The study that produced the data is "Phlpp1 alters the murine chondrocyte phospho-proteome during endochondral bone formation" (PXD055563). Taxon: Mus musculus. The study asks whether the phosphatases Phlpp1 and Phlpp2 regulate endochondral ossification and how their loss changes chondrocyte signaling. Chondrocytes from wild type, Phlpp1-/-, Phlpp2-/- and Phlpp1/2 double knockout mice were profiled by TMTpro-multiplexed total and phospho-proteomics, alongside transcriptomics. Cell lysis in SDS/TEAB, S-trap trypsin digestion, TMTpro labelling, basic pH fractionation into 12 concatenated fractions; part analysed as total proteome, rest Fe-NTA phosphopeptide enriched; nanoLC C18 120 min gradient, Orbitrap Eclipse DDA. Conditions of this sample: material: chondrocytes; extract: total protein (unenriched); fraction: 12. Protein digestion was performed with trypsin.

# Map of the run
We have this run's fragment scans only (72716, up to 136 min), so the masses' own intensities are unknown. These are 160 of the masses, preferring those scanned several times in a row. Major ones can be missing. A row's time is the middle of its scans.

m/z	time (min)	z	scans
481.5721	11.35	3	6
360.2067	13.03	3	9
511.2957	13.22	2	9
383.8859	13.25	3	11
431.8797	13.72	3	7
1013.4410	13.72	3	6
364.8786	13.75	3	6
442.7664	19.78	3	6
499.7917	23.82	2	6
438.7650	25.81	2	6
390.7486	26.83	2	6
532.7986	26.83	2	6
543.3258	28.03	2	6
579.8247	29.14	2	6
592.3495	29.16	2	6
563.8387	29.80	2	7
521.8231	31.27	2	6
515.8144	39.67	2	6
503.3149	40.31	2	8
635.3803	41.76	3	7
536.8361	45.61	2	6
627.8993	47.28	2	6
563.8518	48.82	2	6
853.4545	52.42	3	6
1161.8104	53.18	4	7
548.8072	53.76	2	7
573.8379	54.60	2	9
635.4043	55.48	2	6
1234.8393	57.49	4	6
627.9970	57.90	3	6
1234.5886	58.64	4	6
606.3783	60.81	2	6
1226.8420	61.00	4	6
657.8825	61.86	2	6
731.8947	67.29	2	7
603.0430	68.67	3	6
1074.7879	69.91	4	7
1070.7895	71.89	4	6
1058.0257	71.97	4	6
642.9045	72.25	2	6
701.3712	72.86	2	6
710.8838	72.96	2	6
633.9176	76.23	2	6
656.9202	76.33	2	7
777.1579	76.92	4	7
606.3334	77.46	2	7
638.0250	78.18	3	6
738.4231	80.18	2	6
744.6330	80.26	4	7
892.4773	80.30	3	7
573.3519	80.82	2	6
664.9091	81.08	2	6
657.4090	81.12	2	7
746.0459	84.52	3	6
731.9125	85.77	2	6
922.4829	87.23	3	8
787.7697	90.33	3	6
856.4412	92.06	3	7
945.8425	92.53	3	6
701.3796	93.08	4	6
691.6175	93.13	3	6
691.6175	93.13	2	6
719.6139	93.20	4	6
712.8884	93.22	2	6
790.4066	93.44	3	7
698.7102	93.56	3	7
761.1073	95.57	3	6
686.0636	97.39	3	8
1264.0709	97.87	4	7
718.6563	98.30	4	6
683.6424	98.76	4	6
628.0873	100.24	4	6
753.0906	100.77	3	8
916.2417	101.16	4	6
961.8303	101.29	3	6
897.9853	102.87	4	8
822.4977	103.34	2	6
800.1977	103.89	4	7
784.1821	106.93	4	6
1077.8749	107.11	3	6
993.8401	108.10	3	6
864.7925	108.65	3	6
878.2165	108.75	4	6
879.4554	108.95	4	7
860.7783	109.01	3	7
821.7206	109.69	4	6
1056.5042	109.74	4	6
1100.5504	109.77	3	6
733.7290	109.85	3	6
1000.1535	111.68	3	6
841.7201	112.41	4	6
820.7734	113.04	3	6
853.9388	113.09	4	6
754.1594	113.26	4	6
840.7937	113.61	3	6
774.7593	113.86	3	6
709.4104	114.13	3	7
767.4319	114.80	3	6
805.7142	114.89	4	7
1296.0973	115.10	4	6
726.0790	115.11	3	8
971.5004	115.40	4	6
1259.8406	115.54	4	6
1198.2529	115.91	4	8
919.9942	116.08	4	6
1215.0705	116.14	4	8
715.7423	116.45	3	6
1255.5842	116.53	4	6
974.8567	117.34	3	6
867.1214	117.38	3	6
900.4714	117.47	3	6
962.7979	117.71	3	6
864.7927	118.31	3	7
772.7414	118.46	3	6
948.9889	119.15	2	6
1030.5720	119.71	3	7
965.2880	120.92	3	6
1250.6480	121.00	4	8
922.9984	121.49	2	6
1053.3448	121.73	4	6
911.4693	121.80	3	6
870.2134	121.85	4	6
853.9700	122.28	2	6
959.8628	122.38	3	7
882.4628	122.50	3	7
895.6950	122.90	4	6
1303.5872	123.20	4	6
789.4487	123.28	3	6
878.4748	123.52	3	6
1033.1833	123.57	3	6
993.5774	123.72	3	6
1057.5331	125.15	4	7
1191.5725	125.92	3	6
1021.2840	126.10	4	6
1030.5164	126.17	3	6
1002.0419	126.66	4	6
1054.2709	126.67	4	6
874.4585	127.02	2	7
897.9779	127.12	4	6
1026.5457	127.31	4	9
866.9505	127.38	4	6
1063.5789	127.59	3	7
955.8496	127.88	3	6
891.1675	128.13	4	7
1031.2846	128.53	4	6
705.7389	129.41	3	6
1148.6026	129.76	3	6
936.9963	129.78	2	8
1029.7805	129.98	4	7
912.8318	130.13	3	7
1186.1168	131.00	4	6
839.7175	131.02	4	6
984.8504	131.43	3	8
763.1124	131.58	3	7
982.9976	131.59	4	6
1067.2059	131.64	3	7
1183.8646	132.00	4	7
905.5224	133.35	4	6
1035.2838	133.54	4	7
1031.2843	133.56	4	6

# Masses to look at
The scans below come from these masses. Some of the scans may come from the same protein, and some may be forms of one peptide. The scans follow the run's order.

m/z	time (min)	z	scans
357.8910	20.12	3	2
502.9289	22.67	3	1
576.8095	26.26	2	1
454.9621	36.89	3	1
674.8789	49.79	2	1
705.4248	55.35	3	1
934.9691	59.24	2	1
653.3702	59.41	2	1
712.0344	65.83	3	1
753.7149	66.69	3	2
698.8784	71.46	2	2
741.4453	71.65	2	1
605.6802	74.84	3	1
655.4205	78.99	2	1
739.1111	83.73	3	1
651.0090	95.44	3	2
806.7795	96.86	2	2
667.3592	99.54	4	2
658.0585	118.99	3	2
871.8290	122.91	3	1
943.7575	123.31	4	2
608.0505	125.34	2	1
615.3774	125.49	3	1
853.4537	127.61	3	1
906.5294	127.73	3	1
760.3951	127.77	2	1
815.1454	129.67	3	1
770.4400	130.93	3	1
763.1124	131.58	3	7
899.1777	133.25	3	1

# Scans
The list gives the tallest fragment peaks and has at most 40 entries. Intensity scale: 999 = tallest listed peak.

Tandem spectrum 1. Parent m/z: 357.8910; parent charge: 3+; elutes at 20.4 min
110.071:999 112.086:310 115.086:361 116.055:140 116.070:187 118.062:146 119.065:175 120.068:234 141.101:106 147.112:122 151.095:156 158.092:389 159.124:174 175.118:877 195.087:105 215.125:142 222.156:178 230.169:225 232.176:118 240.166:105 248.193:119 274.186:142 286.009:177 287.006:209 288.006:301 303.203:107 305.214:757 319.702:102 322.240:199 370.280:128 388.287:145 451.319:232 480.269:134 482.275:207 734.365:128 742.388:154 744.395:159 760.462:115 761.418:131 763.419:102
Assignment: none found

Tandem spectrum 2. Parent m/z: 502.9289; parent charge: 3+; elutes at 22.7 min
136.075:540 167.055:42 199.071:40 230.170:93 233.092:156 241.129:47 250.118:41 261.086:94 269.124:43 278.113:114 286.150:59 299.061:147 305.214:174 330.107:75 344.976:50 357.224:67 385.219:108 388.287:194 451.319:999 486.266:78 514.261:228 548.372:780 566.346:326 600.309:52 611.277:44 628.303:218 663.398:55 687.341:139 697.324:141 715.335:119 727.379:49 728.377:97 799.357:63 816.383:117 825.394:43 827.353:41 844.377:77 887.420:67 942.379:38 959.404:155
Assignment: REVENSEDPK[+304.2071]
Estimated probability: 0.99
Close rivals: nothing close
Peaks accounted for: {"269.124": "b2-NH3+", "286.150": "b2+", "305.214": "intact tag", "357.224": "a3+", "385.219": "b3+", "451.319": "y1+", "486.266": "a4+", "514.261": "b4+", "548.372": "y2+", "600.309": "a5+", "611.277": "b5-NH3+", "628.303": "b5+", "663.398": "y3+", "687.341": "a6+", "697.324": "b6-H2O+", "715.335": "b6+", "816.383": "a7+", "827.353": "b7-NH3+", "844.377": "b7+", "942.379": "b8-NH3+", "959.404": "b8+"}

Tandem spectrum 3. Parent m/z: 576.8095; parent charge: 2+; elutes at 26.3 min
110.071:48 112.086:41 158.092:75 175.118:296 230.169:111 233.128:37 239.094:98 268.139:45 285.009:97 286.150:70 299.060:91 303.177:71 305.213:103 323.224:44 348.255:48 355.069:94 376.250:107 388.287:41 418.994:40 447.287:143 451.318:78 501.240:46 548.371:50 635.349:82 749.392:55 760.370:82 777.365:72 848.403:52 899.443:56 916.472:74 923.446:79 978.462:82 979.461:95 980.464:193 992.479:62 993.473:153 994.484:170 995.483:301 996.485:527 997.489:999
Assignment: [+304.2071]-AAMGNTQR
Estimated probability: 0.99
Close rivals: nothing close
Peaks accounted for: {"112.086": "R-NH3 immonium", "158.092": "y1-NH3+", "175.118": "y1+", "286.150": "y2-NH3+", "303.177": "y2+", "305.213": "intact tag", "348.255": "a1+", "376.250": "b1+", "447.287": "b2+", "501.240": "y4-NH3+", "635.349": "b4+", "749.392": "b5+", "777.365": "y7+"}

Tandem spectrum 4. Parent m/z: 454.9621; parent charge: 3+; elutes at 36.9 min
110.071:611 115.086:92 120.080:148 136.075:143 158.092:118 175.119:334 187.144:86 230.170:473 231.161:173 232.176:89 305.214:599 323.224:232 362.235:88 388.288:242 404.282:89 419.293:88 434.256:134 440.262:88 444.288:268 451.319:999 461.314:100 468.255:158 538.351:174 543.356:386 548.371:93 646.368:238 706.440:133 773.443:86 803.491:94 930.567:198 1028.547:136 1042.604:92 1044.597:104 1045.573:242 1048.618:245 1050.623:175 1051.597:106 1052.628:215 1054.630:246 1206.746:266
Assignment: [+304.2071]-RVPPASK[+304.2071]
Estimated probability: 0.99
Close rivals: nothing close
Peaks accounted for: {"231.161": "b1++", "305.214": "intact tag", "451.319": "y1+", "461.314": "b1+", "538.351": "y2+", "543.356": "b2-NH3+", "706.440": "y4+", "803.491": "y5+"}

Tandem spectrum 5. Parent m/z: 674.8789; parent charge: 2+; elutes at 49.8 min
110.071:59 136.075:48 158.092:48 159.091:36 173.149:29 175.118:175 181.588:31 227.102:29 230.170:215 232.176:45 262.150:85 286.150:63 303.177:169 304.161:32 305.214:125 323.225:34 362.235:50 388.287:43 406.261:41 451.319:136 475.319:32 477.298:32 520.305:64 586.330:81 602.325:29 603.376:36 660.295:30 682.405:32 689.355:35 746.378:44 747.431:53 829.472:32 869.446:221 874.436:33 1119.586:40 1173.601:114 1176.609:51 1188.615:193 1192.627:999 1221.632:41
Assignment: [+304.2071]-GLQGSLGEQR
Estimated probability: 0.99
Close rivals: nothing close
Peaks accounted for: {"158.092": "y1-NH3+", "175.118": "y1+", "286.150": "y2-NH3+", "303.177": "y2+", "305.214": "intact tag", "362.235": "b1+", "475.319": "b2+", "602.325": "y5+", "603.376": "b3+", "689.355": "y6+", "746.378": "y7+", "747.431": "b5+", "874.436": "y8+"}

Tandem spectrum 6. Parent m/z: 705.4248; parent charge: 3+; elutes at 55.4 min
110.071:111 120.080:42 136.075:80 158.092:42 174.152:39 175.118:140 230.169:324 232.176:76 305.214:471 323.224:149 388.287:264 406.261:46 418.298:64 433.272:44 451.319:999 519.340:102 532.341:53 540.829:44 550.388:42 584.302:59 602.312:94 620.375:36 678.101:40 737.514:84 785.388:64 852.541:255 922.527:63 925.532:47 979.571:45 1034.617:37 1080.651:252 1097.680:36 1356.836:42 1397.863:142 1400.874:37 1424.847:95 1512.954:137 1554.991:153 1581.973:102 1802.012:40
Assignment: [+304.2071]-K[+304.2071]DLDK[+304.2071]C[+47.9847]K[+304.2071]
Estimated probability: 0.90
Close rivals: nothing close
Peaks accounted for: {"305.214": "intact tag", "451.319": "y1+", "540.829": "b4++", "584.302": "y2-H2O+", "602.312": "y2+", "737.514": "b1+", "852.541": "b2+", "1034.617": "y3+", "1080.651": "b4+", "1512.954": "b5+"}

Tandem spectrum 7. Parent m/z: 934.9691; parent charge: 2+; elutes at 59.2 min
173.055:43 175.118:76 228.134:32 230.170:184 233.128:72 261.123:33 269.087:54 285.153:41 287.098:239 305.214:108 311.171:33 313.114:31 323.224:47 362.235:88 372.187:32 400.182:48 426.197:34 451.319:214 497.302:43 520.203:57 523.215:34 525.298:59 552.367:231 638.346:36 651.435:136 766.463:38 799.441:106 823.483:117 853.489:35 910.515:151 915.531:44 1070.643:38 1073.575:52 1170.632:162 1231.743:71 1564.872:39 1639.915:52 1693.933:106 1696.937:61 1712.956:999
Assignment: DGNLANNPYSGDVTK[+304.2071]
Estimated probability: 0.99
Close rivals: nothing close
Peaks accounted for: {"173.055": "b2+", "269.087": "b3-H2O+", "285.153": "internal GNL", "287.098": "b3+", "305.214": "intact tag", "372.187": "a4+", "400.182": "b4+", "451.319": "y1+", "520.203": "internal PYSGD", "552.367": "y2+", "651.435": "y3+", "766.463": "y4+", "823.483": "y5+", "910.515": "y6+", "1073.575": "y7+", "1170.632": "y8+"}

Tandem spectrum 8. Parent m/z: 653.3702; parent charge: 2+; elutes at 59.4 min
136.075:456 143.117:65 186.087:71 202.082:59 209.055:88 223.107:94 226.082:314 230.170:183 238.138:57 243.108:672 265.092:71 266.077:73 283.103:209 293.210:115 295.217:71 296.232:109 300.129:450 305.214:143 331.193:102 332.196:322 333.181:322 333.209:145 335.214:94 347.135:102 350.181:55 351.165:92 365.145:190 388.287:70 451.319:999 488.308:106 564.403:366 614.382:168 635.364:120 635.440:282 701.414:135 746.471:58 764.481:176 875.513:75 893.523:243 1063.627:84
Assignment: NQGIEEALK[+304.2071]
Estimated probability: 0.99
Close rivals: nothing close
Peaks accounted for: {"186.087": "internal QG", "226.082": "b2-NH3+", "243.108": "b2+", "283.103": "b3-NH3+", "300.129": "b3+", "305.214": "intact tag", "451.319": "y1+", "564.403": "y2+", "635.440": "y3+", "746.471": "y4-H2O+", "764.481": "y4+", "875.513": "y5-H2O+", "893.523": "y5+", "1063.627": "y7+"}

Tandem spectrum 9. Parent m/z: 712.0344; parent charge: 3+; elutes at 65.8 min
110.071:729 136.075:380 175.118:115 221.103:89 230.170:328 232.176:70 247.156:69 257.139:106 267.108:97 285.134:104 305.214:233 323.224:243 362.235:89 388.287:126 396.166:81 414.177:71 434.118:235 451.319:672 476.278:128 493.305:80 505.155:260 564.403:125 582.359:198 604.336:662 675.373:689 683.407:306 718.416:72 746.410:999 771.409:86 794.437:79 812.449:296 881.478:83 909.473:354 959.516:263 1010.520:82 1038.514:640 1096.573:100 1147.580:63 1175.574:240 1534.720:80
Assignment: [+304.2071]-GNQAAYEHFETMK[+304.2071]
Estimated probability: 0.99
Close rivals: nothing close
Peaks accounted for: {"110.071": "H immonium", "136.075": "Y immonium", "257.139": "internal HF-CO", "267.108": "internal EH", "285.134": "internal HF", "305.214": "intact tag", "362.235": "b1+", "396.166": "internal EHF-H2O", "414.177": "internal EHF", "451.319": "y1+", "476.278": "b2+", "582.359": "y2+", "604.336": "b3+", "675.373": "b4+", "683.407": "y3+", "718.416": "a5+", "746.410": "b5+", "794.437": "y4-H2O+", "812.449": "y4+", "881.478": "a6+", "909.473": "b6+", "959.516": "y5+", "1010.520": "a7+", "1038.514": "b7+", "1096.573": "y6+", "1147.580": "a8+", "1175.574": "b8+", "1534.720": "b11-H2O+"}

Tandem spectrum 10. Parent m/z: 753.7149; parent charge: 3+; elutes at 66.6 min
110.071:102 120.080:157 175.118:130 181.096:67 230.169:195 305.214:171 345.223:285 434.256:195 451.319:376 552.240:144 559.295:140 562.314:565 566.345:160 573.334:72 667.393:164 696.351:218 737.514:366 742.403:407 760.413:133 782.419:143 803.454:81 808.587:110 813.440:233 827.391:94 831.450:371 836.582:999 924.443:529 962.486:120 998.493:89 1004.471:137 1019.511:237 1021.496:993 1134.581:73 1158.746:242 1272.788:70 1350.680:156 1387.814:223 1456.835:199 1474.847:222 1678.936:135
Assignment: [+304.2071]-EQPTAMGLESEDTDK[+304.2071]
Estimated probability: 0.99
Close rivals: nothing close
Peaks accounted for: {"305.214": "intact tag", "434.256": "b1+", "451.319": "y1+", "562.314": "b2+", "566.345": "y2+", "667.393": "y3+", "742.403": "b4-H2O+", "760.413": "b4+", "782.419": "y4+", "803.454": "a5+", "813.440": "b5-H2O+", "831.450": "b5+", "962.486": "b6+", "998.493": "y6+", "1019.511": "b7+"}
Further peaks fit a co-eluting peptide: [+304.2071]-K[+304.2071]VPPQNDSFGAQLPPMHQQQR [z=4] - y1+ 175.118, y4+ 559.295, y5+ 696.351, y6+ 827.391, b2+ 836.582, y7+ 924.443, y8+ 1021.496, y9+ 1134.581, b5+ 1158.746, b6+ 1272.788, b7+ 1387.814, b8+ 1474.847, b10+ 1678.936

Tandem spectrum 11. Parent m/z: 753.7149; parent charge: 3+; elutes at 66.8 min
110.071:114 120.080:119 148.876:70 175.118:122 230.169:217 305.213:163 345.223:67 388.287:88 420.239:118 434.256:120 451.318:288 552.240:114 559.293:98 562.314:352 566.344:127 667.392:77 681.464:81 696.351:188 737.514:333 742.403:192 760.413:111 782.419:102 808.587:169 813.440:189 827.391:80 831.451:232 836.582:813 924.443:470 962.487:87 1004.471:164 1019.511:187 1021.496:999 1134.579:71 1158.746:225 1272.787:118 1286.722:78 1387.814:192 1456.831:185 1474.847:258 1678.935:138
Same precursor as scan 10 and at about the same time. Recurring here: scan 10's b4+, b5+, b6+, b7+, y1+, y2+, y3+ and y4+.
Assignment: [+304.2071]-EQPTAMGLESEDTDK[+304.2071]
Estimated probability: 0.99
Close rivals: nothing close
Peaks accounted for: {"305.213": "intact tag", "434.256": "b1+", "451.318": "y1+", "562.314": "b2+", "566.344": "y2+", "667.392": "y3+", "742.403": "b4-H2O+", "760.413": "b4+", "782.419": "y4+", "813.440": "b5-H2O+", "831.451": "b5+", "962.487": "b6+", "1019.511": "b7+"}
Further peaks fit a co-eluting peptide: [+304.2071]-K[+304.2071]VPPQNDSFGAQLPPMHQQQR [z=4] - y1+ 175.118, y4+ 559.293, y5+ 696.351, y6+ 827.391, b2+ 836.582, y7+ 924.443, y8+ 1021.496, y9+ 1134.579, b5+ 1158.746, b6+ 1272.787, b7+ 1387.814, b8+ 1474.847, b10+ 1678.935

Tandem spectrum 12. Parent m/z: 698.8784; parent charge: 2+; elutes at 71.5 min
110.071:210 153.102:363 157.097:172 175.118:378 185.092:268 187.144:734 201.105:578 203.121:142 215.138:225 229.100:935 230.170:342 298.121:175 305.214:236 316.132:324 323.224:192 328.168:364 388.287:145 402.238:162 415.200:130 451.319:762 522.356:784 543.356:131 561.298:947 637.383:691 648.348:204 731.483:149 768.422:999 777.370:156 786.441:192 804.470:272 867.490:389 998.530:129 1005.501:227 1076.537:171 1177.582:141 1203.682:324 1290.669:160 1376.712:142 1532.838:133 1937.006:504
Assignment: TISPMVMDAK[+304.2071]
Estimated probability: 0.99
Close rivals: nothing close
Peaks accounted for: {"187.144": "a2+", "215.138": "b2+", "298.121": "internal SPM-H2O", "305.214": "intact tag", "316.132": "internal SPM", "328.168": "internal PMV", "415.200": "internal SPMV", "451.319": "y1+", "522.356": "y2+", "637.383": "y3+", "648.348": "y9++", "768.422": "y4+", "867.490": "y5+", "998.530": "y6+"}

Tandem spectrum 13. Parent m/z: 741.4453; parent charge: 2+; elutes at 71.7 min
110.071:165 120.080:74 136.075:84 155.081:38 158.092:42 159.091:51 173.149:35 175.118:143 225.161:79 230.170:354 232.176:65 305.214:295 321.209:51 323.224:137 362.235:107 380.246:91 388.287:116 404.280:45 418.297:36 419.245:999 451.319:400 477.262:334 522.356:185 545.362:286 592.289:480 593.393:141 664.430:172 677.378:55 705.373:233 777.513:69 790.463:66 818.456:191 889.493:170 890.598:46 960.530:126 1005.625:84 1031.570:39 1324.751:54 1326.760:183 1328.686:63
Assignment: [+304.2071]-GN[+0.9840]DIIAAAK[+304.2071]
Estimated probability: 0.99
Close rivals: nothing close
Peaks accounted for: {"305.214": "intact tag", "362.235": "b1+", "451.319": "y1+", "477.262": "b2+", "522.356": "y2+", "592.289": "b3+", "593.393": "y3+", "664.430": "y4+", "677.378": "a4+", "705.373": "b4+", "777.513": "y5+", "790.463": "a5+", "818.456": "b5+", "889.493": "b6+", "890.598": "y6+", "960.530": "b7+", "1005.625": "y7+", "1031.570": "b8+"}

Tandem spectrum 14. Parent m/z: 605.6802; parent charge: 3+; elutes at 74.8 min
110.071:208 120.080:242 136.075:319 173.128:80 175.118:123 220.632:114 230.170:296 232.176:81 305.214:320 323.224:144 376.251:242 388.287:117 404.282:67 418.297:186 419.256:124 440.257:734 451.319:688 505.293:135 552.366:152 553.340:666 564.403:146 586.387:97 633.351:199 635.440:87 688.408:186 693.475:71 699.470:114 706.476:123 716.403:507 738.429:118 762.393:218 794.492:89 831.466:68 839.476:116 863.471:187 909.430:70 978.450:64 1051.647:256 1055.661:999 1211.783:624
Assignment: [+304.2071]-AEQEM[+15.9949]SLAALK[+304.2071]
Estimated probability: 0.99
Close rivals: nothing close
Peaks accounted for: {"305.214": "intact tag", "376.251": "b1+", "451.319": "y1+", "505.293": "b2+", "564.403": "y2+", "633.351": "b3+", "635.440": "y3+", "706.476": "y4+", "762.393": "b4+", "909.430": "b5+", "978.450": "b6-H2O+"}

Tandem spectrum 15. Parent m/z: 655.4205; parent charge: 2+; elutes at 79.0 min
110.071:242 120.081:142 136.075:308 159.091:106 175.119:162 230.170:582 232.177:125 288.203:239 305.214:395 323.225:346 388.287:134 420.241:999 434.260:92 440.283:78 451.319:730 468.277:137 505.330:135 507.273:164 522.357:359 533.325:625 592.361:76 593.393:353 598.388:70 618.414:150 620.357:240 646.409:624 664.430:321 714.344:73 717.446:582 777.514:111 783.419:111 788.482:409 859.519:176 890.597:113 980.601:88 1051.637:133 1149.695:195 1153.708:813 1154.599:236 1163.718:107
Assignment: [+304.2071]-DLLAAAK[+304.2071]
Estimated probability: 0.50
Close rivals: [+304.2071]-DIIAAAK[+304.2071] - 0.50
I/L variants: identical fragment masses.
Peaks accounted for, assuming the first: {"305.214": "intact tag", "420.241": "b1+", "451.319": "y1+", "505.330": "a2+", "522.357": "y2+", "533.325": "b2+", "593.393": "y3+", "618.414": "a3+", "646.409": "b3+", "664.430": "y4+", "717.446": "b4+", "777.514": "y5+", "788.482": "b5+", "859.519": "b6+", "890.597": "y6+"}

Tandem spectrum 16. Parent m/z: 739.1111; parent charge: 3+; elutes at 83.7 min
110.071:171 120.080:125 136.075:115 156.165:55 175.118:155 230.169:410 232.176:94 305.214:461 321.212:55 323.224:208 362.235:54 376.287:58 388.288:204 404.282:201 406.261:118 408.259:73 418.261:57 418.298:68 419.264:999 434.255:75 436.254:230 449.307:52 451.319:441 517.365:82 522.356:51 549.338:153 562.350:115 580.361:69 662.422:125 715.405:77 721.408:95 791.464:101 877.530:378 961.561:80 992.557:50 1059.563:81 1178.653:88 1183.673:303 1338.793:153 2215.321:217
Assignment: [+304.2071]-MLIEK[+304.2071]DPSLEK[+304.2071]
Estimated probability: 0.99
Close rivals: nothing close
Peaks accounted for: {"305.214": "intact tag", "408.259": "a1+", "436.254": "b1+", "451.319": "y1+", "549.338": "b2+", "562.350": "y2-H2O+", "580.361": "y2+", "662.422": "b3+", "791.464": "b4+", "877.530": "y5+", "992.557": "y6+", "1338.793": "b6+", "2215.321": "precursor+"}

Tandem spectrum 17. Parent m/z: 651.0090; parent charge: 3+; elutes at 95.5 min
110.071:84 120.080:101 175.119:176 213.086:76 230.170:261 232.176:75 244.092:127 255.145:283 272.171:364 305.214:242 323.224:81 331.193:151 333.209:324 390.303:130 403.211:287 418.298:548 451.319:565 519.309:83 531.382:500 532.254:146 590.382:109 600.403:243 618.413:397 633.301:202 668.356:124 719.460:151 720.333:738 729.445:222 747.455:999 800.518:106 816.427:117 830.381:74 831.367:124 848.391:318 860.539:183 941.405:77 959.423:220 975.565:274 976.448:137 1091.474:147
Assignment: [+304.2071]-LLSELDQQSTEMPR
Estimated probability: 0.99
Close rivals: nothing close
Peaks accounted for: {"175.119": "y1+", "244.092": "internal DQ", "255.145": "y2-NH3+", "272.171": "y2+", "305.214": "intact tag", "390.303": "a1+", "403.211": "y3+", "418.298": "b1+", "531.382": "b2+", "532.254": "y4+", "600.403": "b3-H2O+", "618.413": "b3+", "633.301": "y5+", "719.460": "a4+", "720.333": "y6+", "729.445": "b4-H2O+", "747.455": "b4+", "830.381": "y7-H2O+", "831.367": "y7-NH3+", "848.391": "y7+", "860.539": "b5+", "959.423": "y8-NH3+", "975.565": "b6+", "976.448": "y8+", "1091.474": "y9+"}

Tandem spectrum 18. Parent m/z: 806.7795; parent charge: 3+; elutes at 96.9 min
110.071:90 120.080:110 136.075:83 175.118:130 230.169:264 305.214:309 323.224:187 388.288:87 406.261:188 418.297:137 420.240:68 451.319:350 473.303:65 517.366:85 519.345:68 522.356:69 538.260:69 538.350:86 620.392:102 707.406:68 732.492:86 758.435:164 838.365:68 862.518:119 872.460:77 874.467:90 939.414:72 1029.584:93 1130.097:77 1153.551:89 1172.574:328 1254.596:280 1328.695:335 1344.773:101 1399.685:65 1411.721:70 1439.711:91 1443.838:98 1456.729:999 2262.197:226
Assignment: [+304.2071]-TITLEVEPSDTIENVK[+304.2071] and a sodium ion in place of a proton (+21.982 Da), position not fixed by the fragments
Estimated probability: 0.40
Close rivals: nothing close
Peaks accounted for: {"305.214": "intact tag", "406.261": "b1+", "451.319": "y1+", "519.345": "b2+", "620.392": "b3+", "862.518": "b5+", "1328.695": "y9+", "1411.721": "b10+"}

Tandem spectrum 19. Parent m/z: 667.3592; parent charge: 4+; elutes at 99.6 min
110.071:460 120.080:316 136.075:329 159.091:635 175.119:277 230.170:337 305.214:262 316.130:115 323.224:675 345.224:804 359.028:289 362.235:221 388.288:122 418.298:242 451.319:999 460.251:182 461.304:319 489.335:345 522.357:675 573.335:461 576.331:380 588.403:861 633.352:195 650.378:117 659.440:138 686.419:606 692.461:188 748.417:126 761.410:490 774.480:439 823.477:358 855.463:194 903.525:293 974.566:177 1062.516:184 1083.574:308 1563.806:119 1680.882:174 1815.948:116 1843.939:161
Assignment: [+304.2071]-LAVWEAAQNGTDEGPEGLAK[+304.2071] isolated at M+2
Estimated probability: 0.90
Close rivals: [+304.2071]-LAVWEAAQN[+0.9840]GTDEGPEGLAK[+304.2071] isolated at M+1 - 0.05
A deamidated peptide is hard to tell from a heavier isotope of the unmodified one.
Peaks accounted for, assuming the first: {"159.091": "W immonium", "305.214": "intact tag", "418.298": "b1+", "451.319": "y1+", "489.335": "b2+", "522.357": "y2+", "588.403": "b3+", "692.461": "y4+", "774.480": "b4+", "903.525": "b5+", "974.566": "b6+"}

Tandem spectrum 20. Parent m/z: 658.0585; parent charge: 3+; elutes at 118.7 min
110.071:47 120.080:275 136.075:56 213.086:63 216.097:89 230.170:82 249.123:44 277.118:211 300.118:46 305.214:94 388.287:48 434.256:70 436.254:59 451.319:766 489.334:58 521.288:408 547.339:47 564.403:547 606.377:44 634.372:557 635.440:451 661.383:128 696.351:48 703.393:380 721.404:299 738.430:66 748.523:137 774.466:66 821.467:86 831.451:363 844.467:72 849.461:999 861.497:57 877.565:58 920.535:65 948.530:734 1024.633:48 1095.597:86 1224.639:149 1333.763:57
Assignment: [+304.2071]-SEISQVFEIALK[+304.2071]
Estimated probability: 0.99
Close rivals: nothing close
Peaks accounted for: {"120.080": "F immonium", "216.097": "internal SQ", "249.123": "internal FE-CO", "277.118": "internal FE", "305.214": "intact tag", "451.319": "y1+", "521.288": "b2+", "564.403": "y2+", "606.377": "a3+", "634.372": "b3+", "635.440": "y3+", "661.383": "y9-NH3++", "703.393": "b4-H2O+", "721.404": "b4+", "748.523": "y4+", "821.467": "a5+", "831.451": "b5-H2O+", "849.461": "b5+", "877.565": "y5+", "920.535": "a6+", "948.530": "b6+", "1024.633": "y6+", "1095.597": "b7+", "1224.639": "b8+"}

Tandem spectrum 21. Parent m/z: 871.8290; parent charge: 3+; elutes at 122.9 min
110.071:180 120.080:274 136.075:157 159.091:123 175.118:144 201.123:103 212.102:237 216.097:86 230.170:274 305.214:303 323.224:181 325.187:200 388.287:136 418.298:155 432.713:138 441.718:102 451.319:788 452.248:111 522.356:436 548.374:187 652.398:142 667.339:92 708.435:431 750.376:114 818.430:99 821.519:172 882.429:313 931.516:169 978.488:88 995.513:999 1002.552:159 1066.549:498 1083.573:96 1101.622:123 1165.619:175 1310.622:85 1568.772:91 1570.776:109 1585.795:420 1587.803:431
Assignment: [+304.2071]-M[+15.9949]TNTNLAVVFGPNLLWAK[+304.2071]
Estimated probability: 0.99
Close rivals: nothing close
Peaks accounted for: {"120.080": "F immonium", "159.091": "W immonium", "212.102": "internal PN", "216.097": "internal TN", "305.214": "intact tag", "325.187": "internal PNL", "451.319": "y1+", "452.248": "b1+", "522.356": "y2+", "667.339": "b3+", "708.435": "y3+", "750.376": "b4-H2O+", "818.430": "b5-CH4SO+", "821.519": "y4+", "882.429": "b5+", "931.516": "b6-CH4SO+", "978.488": "b6-NH3+", "995.513": "b6+", "1002.552": "b7-CH4SO+", "1066.549": "b7+", "1101.622": "b8-CH4SO+", "1165.619": "b8+"}

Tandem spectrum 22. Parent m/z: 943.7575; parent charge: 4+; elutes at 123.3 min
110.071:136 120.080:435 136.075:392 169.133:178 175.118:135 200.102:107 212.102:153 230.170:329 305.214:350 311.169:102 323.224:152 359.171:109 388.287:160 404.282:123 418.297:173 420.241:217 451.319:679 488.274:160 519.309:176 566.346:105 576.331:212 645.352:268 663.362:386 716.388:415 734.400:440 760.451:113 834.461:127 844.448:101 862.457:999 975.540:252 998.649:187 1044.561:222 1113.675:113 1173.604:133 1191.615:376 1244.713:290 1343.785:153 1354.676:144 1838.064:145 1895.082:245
Assignment: [+304.2071]-DVGSAQLSEYFQTFGPVANIVMDK[+304.2071]DK[+304.2071]
Estimated probability: 0.99
Close rivals: nothing close
Peaks accounted for: {"120.080": "F immonium", "136.075": "Y immonium", "200.102": "internal AQ", "305.214": "intact tag", "420.241": "b1+", "451.319": "y1+", "519.309": "b2+", "566.346": "y2+", "576.331": "b3+", "645.352": "b4-H2O+", "663.362": "b4+", "716.388": "b5-H2O+", "734.400": "b5+", "834.461": "a6+", "844.448": "b6-H2O+", "862.457": "b6+", "975.540": "b7+", "998.649": "y3+", "1044.561": "b8-H2O+", "1113.675": "y4+", "1173.604": "b9-H2O+", "1191.615": "b9+", "1244.713": "y5+", "1343.785": "y6+", "1354.676": "b10+", "1838.064": "y11+", "1895.082": "y12+"}

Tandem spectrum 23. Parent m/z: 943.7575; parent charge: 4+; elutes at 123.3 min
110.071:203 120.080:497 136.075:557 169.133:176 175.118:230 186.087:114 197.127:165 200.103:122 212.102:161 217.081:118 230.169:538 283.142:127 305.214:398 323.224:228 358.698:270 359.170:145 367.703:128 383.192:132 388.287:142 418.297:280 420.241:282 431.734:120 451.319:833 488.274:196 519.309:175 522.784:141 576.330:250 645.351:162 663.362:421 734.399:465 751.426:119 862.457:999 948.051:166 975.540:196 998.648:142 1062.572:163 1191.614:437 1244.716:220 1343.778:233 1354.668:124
Same precursor as scan 22 and at about the same time. Recurring here: scan 22's b6+, b7+, b9+, b10+, y1+, y3+, y5+ and y6+.
Assignment: [+304.2071]-DVGSAQLSEYFQTFGPVANIVMDK[+304.2071]DK[+304.2071]
Estimated probability: 0.99
Close rivals: nothing close
Peaks accounted for: {"120.080": "F immonium", "136.075": "Y immonium", "169.133": "internal PV-CO", "186.087": "internal AN", "197.127": "internal PV", "200.103": "internal AQ", "217.081": "internal SE", "305.214": "intact tag", "420.241": "b1+", "451.319": "y1+", "519.309": "b2+", "576.330": "b3+", "645.351": "b4-H2O+", "663.362": "b4+", "734.399": "b5+", "862.457": "b6+", "948.051": "y12++", "975.540": "b7+", "998.648": "y3+", "1062.572": "b8+", "1191.614": "b9+", "1244.716": "y5+", "1343.778": "y6+", "1354.668": "b10+"}

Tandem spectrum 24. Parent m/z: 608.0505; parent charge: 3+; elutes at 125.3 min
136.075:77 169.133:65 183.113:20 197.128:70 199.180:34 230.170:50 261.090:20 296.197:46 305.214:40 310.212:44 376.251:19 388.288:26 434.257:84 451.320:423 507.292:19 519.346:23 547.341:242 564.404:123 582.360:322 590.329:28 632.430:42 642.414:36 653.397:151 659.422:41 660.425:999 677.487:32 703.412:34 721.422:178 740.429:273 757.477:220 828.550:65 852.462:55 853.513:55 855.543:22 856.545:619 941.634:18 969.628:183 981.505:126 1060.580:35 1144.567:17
Assignment: [+304.2071]-ELLPVLISAMK[+304.2071]
Estimated probability: 0.99
Close rivals: nothing close
Peaks accounted for: {"169.133": "internal PV-CO", "197.128": "internal PV", "305.214": "intact tag", "310.212": "internal LPV", "434.257": "b1+", "451.320": "y1+", "519.346": "a2+", "547.341": "b2+", "582.360": "y2+", "632.430": "a3+", "642.414": "b3-H2O+", "653.397": "y3+", "660.425": "b3+", "740.429": "y4+", "757.477": "b4+", "828.550": "a5+", "853.513": "y5+", "856.545": "b5+", "941.634": "a6+", "969.628": "b6+"}
Further peaks fit a co-eluting peptide: [+304.2071]-AMTLMEYLIK[+304.2071] [z=3] - b2+ 507.292, y2+ 564.404, y3+ 677.487, b4+ 721.422, b5+ 852.462, b6+ 981.505, b7+ 1144.567

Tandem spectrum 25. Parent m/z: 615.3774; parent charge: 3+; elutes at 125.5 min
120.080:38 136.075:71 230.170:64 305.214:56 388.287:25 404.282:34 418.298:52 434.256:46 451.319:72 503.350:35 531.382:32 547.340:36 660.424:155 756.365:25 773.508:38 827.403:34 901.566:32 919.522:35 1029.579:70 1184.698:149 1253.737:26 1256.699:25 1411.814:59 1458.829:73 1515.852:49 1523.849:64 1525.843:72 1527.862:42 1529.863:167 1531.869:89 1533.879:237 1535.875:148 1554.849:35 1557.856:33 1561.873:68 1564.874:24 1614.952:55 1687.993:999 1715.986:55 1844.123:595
Assignment: no peptide assigned

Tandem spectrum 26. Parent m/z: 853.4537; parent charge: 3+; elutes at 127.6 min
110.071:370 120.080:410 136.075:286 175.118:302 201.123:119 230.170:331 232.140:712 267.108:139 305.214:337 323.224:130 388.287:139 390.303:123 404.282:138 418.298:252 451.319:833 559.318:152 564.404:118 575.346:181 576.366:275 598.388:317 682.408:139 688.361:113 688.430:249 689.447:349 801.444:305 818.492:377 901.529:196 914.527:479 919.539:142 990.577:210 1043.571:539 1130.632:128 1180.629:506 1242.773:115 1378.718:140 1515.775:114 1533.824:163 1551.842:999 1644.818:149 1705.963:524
Assignment: [+304.2071]-LGTLETAC[+57.0215]EVHEILEVLDGR
Estimated probability: 0.99
Close rivals: nothing close
Peaks accounted for: {"110.071": "H immonium", "175.118": "y1+", "232.140": "y2+", "267.108": "internal HE", "305.214": "intact tag", "390.303": "a1+", "418.298": "b1+", "559.318": "y5+", "576.366": "b3+", "688.361": "y6+", "689.447": "b4+", "801.444": "y7+", "818.492": "b5+", "901.529": "b6-H2O+", "914.527": "y8+", "919.539": "b6+", "990.577": "b7+", "1043.571": "y9+", "1180.629": "y10+", "1378.718": "b10+", "1515.775": "b11+", "1644.818": "b12+"}

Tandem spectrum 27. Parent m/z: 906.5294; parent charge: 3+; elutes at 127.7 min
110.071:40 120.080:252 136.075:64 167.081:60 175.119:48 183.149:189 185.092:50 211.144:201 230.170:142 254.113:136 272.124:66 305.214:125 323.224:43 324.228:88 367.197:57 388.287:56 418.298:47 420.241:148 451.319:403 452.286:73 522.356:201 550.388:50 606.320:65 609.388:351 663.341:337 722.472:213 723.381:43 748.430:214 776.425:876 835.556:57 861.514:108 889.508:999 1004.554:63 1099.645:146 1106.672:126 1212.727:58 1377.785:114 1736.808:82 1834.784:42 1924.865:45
Assignment: [+304.2071]-DWGLLPLLQPSSPSSLLSAK[+304.2071]
Estimated probability: 0.99
Close rivals: nothing close
Peaks accounted for: {"167.081": "internal PS-H2O", "183.149": "internal LP-CO", "185.092": "internal PS", "211.144": "internal LP", "254.113": "internal PSS-H2O", "272.124": "internal PSS", "305.214": "intact tag", "324.228": "internal LLP", "420.241": "b1+", "451.319": "y1+", "452.286": "internal PLLQ", "522.356": "y2+", "606.320": "b2+", "609.388": "y3+", "663.341": "b3+", "722.472": "y4+", "748.430": "a4+", "776.425": "b4+", "835.556": "y5+", "861.514": "a5+", "889.508": "b5+", "1099.645": "b7+", "1106.672": "y8+", "1212.727": "b8+", "1377.785": "y11+"}

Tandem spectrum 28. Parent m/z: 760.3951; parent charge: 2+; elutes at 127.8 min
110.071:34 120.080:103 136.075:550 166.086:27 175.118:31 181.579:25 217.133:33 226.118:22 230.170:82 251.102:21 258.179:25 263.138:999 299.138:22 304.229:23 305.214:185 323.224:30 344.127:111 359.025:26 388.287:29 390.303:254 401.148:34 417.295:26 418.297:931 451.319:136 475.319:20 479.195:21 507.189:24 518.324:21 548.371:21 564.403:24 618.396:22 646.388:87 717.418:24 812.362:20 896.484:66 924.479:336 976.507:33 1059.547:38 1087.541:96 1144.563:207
Assignment: [+304.2071]-LPMDYYGIPF
Estimated probability: 0.99
Close rivals: nothing close
Peaks accounted for: {"120.080": "F immonium", "136.075": "Y immonium", "166.086": "y1+", "263.138": "y2+", "305.214": "intact tag", "344.127": "internal PMD", "390.303": "a1+", "418.297": "b1+", "507.189": "internal PMDY", "618.396": "a3+", "646.388": "b3+", "896.484": "a5+", "924.479": "b5+", "1059.547": "a6+", "1087.541": "b6+", "1144.563": "b7+"}

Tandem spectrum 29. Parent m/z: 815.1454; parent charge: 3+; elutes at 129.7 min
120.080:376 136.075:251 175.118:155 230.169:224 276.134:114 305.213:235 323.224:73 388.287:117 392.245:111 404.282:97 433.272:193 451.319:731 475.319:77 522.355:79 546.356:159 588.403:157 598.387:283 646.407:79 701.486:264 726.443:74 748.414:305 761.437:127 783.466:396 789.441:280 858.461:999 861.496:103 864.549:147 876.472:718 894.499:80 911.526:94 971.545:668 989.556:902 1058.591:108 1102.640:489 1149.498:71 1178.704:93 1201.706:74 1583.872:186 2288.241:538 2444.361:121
Assignment: [+304.2071]-QLNESIIVALFQGQFK[+304.2071]
Estimated probability: 0.99
Close rivals: nothing close
Peaks accounted for: {"120.080": "F immonium", "276.134": "internal FQ", "305.213": "intact tag", "433.272": "b1+", "451.319": "y1+", "546.356": "b2+", "598.387": "y2+", "726.443": "y3+", "783.466": "y4+", "789.441": "b4+", "858.461": "b5-H2O+", "876.472": "b5+", "894.499": "y5-NH3+", "911.526": "y5+", "971.545": "b6-H2O+", "989.556": "b6+", "1058.591": "y6+", "1102.640": "b7+", "1201.706": "b8+"}

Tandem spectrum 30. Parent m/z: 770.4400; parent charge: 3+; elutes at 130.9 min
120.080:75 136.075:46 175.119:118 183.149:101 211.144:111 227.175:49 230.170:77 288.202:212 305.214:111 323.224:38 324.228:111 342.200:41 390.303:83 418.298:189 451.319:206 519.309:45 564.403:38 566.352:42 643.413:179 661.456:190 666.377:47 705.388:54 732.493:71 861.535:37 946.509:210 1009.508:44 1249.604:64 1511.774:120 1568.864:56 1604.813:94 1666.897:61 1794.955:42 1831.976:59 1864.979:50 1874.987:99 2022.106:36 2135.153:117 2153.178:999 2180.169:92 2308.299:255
Assignment: [+304.2071]-IPPESTLIFNIDLLEIR + a sodium ion in place of a proton (+21.982 Da) (site open)
Estimated probability: 0.40
Close rivals: nothing close
Peaks accounted for: {"120.080": "F immonium", "175.119": "y1+", "288.202": "y2+", "305.214": "intact tag", "342.200": "internal IDL", "390.303": "a1+", "418.298": "b1+", "643.413": "y5+", "946.509": "y16++", "1666.897": "b12+", "1794.955": "y15+", "1874.987": "y16-NH3+", "2022.106": "b15+"}

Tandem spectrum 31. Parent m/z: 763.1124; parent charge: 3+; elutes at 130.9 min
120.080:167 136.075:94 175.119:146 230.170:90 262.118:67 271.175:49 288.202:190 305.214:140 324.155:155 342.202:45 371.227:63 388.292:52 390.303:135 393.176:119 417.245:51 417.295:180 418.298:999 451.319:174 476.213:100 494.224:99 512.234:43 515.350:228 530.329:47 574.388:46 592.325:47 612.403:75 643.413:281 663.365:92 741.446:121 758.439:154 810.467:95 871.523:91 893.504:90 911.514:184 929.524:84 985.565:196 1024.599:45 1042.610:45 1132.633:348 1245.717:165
Assignment: [+304.2071]-IPPESTLIFNIDLLEIR
Estimated probability: 0.99
Close rivals: nothing close
Peaks accounted for: {"120.080": "F immonium", "175.119": "y1+", "262.118": "internal FN", "271.175": "y2-NH3+", "288.202": "y2+", "305.214": "intact tag", "324.155": "internal PPE", "342.202": "internal IDL", "390.303": "a1+", "417.245": "y3+", "418.298": "b1+", "512.234": "internal PPEST", "515.350": "b2+", "530.329": "y4+", "612.403": "b3+", "643.413": "y5+", "741.446": "b4+", "758.439": "y6+", "810.467": "b5-H2O+", "871.523": "y7+", "911.514": "b6-H2O+", "929.524": "b6+", "985.565": "y8+", "1024.599": "b7-H2O+", "1042.610": "b7+", "1132.633": "y9+", "1245.717": "y10+"}

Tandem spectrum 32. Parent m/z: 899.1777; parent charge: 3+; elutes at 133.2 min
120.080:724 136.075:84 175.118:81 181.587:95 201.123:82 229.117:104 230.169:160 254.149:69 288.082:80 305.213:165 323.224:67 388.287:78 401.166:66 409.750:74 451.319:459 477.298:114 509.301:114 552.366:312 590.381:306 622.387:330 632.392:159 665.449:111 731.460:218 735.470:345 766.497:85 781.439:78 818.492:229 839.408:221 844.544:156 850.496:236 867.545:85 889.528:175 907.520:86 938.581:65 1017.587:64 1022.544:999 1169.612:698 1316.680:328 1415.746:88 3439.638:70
Assignment: [+304.2071]-GFLLDGDFFVAASLATTLTK[+304.2071]
Estimated probability: 0.99
Close rivals: nothing close
Peaks accounted for: {"120.080": "F immonium", "201.123": "internal SL", "229.117": "internal LD", "288.082": "internal DGD", "305.213": "intact tag", "401.166": "internal LDGD", "451.319": "y1+", "509.301": "b2+", "552.366": "y2+", "622.387": "b3+", "665.449": "y3+", "735.470": "b4+", "766.497": "y4+", "850.496": "b5+", "867.545": "y5+", "907.520": "b6+", "938.581": "y6+", "1022.544": "b7+", "1169.612": "b8+", "1316.680": "b9+", "1415.746": "b10+"}

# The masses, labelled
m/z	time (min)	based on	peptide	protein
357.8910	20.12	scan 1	unknown	-
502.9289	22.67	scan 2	REVENSEDPK[+304.2071]	Vcl
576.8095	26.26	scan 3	[+304.2071]-AAMGNTQR	Copb1
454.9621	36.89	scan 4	[+304.2071]-RVPPASK[+304.2071]	Ubap2
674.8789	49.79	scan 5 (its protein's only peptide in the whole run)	[+304.2071]-GLQGSLGEQR	Cwc25 (rests on one peptide)
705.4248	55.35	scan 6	[+304.2071]-K[+304.2071]DLDK[+304.2071]C[+47.9847]K[+304.2071]	Vcl
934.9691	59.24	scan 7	DGNLANNPYSGDVTK[+304.2071]	Ubap2
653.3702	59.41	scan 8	NQGIEEALK[+304.2071]	Vcl
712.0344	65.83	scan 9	[+304.2071]-GNQAAYEHFETMK[+304.2071]	Vcl
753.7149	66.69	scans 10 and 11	[+304.2071]-EQPTAMGLESEDTDK[+304.2071]	Dcp1a
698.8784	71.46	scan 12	TISPMVMDAK[+304.2071]	Vcl
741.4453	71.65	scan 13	[+304.2071]-GN[+0.9840]DIIAAAK[+304.2071]	Vcl
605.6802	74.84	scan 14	[+304.2071]-AEQEM[+15.9949]SLAALK[+304.2071]	Dcp1a
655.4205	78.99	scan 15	[+304.2071]-DLLAAAK[+304.2071] (I or L uncertain)	Vcl (or a close relative)
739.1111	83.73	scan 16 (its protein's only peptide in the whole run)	[+304.2071]-MLIEK[+304.2071]DPSLEK[+304.2071]	Pphln1 (rests on one peptide)
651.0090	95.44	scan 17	[+304.2071]-LLSELDQQSTEMPR	Stau1
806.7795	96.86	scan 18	[+304.2071]-TITLEVEPSDTIENVK[+304.2071] plus a sodium ion in place of a proton (+21.982 Da), site not determined (only a guess)	Rps27a (or a close relative), if the peptide is right
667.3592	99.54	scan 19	[+304.2071]-LAVWEAAQNGTDEGPEGLAK[+304.2071] isolated at M+2	Ubap2
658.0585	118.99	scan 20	[+304.2071]-SEISQVFEIALK[+304.2071]	Stau1
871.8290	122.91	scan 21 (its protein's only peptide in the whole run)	[+304.2071]-M[+15.9949]TNTNLAVVFGPNLLWAK[+304.2071]	Arhgap1 (rests on one peptide)
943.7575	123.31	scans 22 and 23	[+304.2071]-DVGSAQLSEYFQTFGPVANIVMDK[+304.2071]DK[+304.2071]	Tut1
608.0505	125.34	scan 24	[+304.2071]-ELLPVLISAMK[+304.2071]	Vcl
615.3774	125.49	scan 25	unknown	-
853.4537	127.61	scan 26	[+304.2071]-LGTLETAC[+57.0215]EVHEILEVLDGR	Cc2d1a
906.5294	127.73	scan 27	[+304.2071]-DWGLLPLLQPSSPSSLLSAK[+304.2071]	Tut1
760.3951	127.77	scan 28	[+304.2071]-LPMDYYGIPF	Ubap2
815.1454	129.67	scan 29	[+304.2071]-QLNESIIVALFQGQFK[+304.2071]	Usp8
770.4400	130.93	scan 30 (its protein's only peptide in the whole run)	[+304.2071]-IPPESTLIFNIDLLEIR plus a sodium ion in place of a proton (+21.982 Da), site not determined (only a guess)	Fkbp14, if the peptide is right (rests on one peptide)
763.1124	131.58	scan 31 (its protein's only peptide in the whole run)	[+304.2071]-IPPESTLIFNIDLLEIR	Fkbp14 (rests on one peptide)
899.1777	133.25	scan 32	[+304.2071]-GFLLDGDFFVAASLATTLTK[+304.2071]	Copb1

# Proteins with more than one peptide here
- Scans 2, 6, 8, 9, 12, 13, 15 and 24: 8 peptides of Vinculin (Vcl, Q64727). These scans cover residues 200-210, 220-228, 687-699, 732-738, 769-778, 793-802 and 916-924 of its 1066 residues. 1 of the peptides could also come from a close relative.
- Scans 3 and 32: 2 peptides of Coatomer subunit beta (Copb1, Q9JIF7). These scans cover residues 544-563 and 695-702 of its 953 residues.
- Scans 4, 7, 19 and 28: 4 peptides of Ubiquitin-associated protein 2 (Ubap2, Q91VX2). These scans cover residues 212-231, 509-515, 849-858 and 868-882 of its 1132 residues.
- Scans 10, 11 and 14: 2 peptides of mRNA-decapping enzyme 1A (Dcp1a, Q91YD3). These scans cover residues 27-37 and 250-264 of its 602 residues.
- Scans 17 and 20: 2 peptides of Double-stranded RNA-binding protein Staufen homolog 1 (Stau1, Q9Z108). These scans cover residues 96-107 and 462-475 of its 487 residues.
- Scans 22, 23 and 27: 2 peptides of Speckle targeted PIP5K1A-regulated poly(A) polymerase (Tut1, Q8R3F9). These scans cover residues 66-91 and 591-610 of its 869 residues.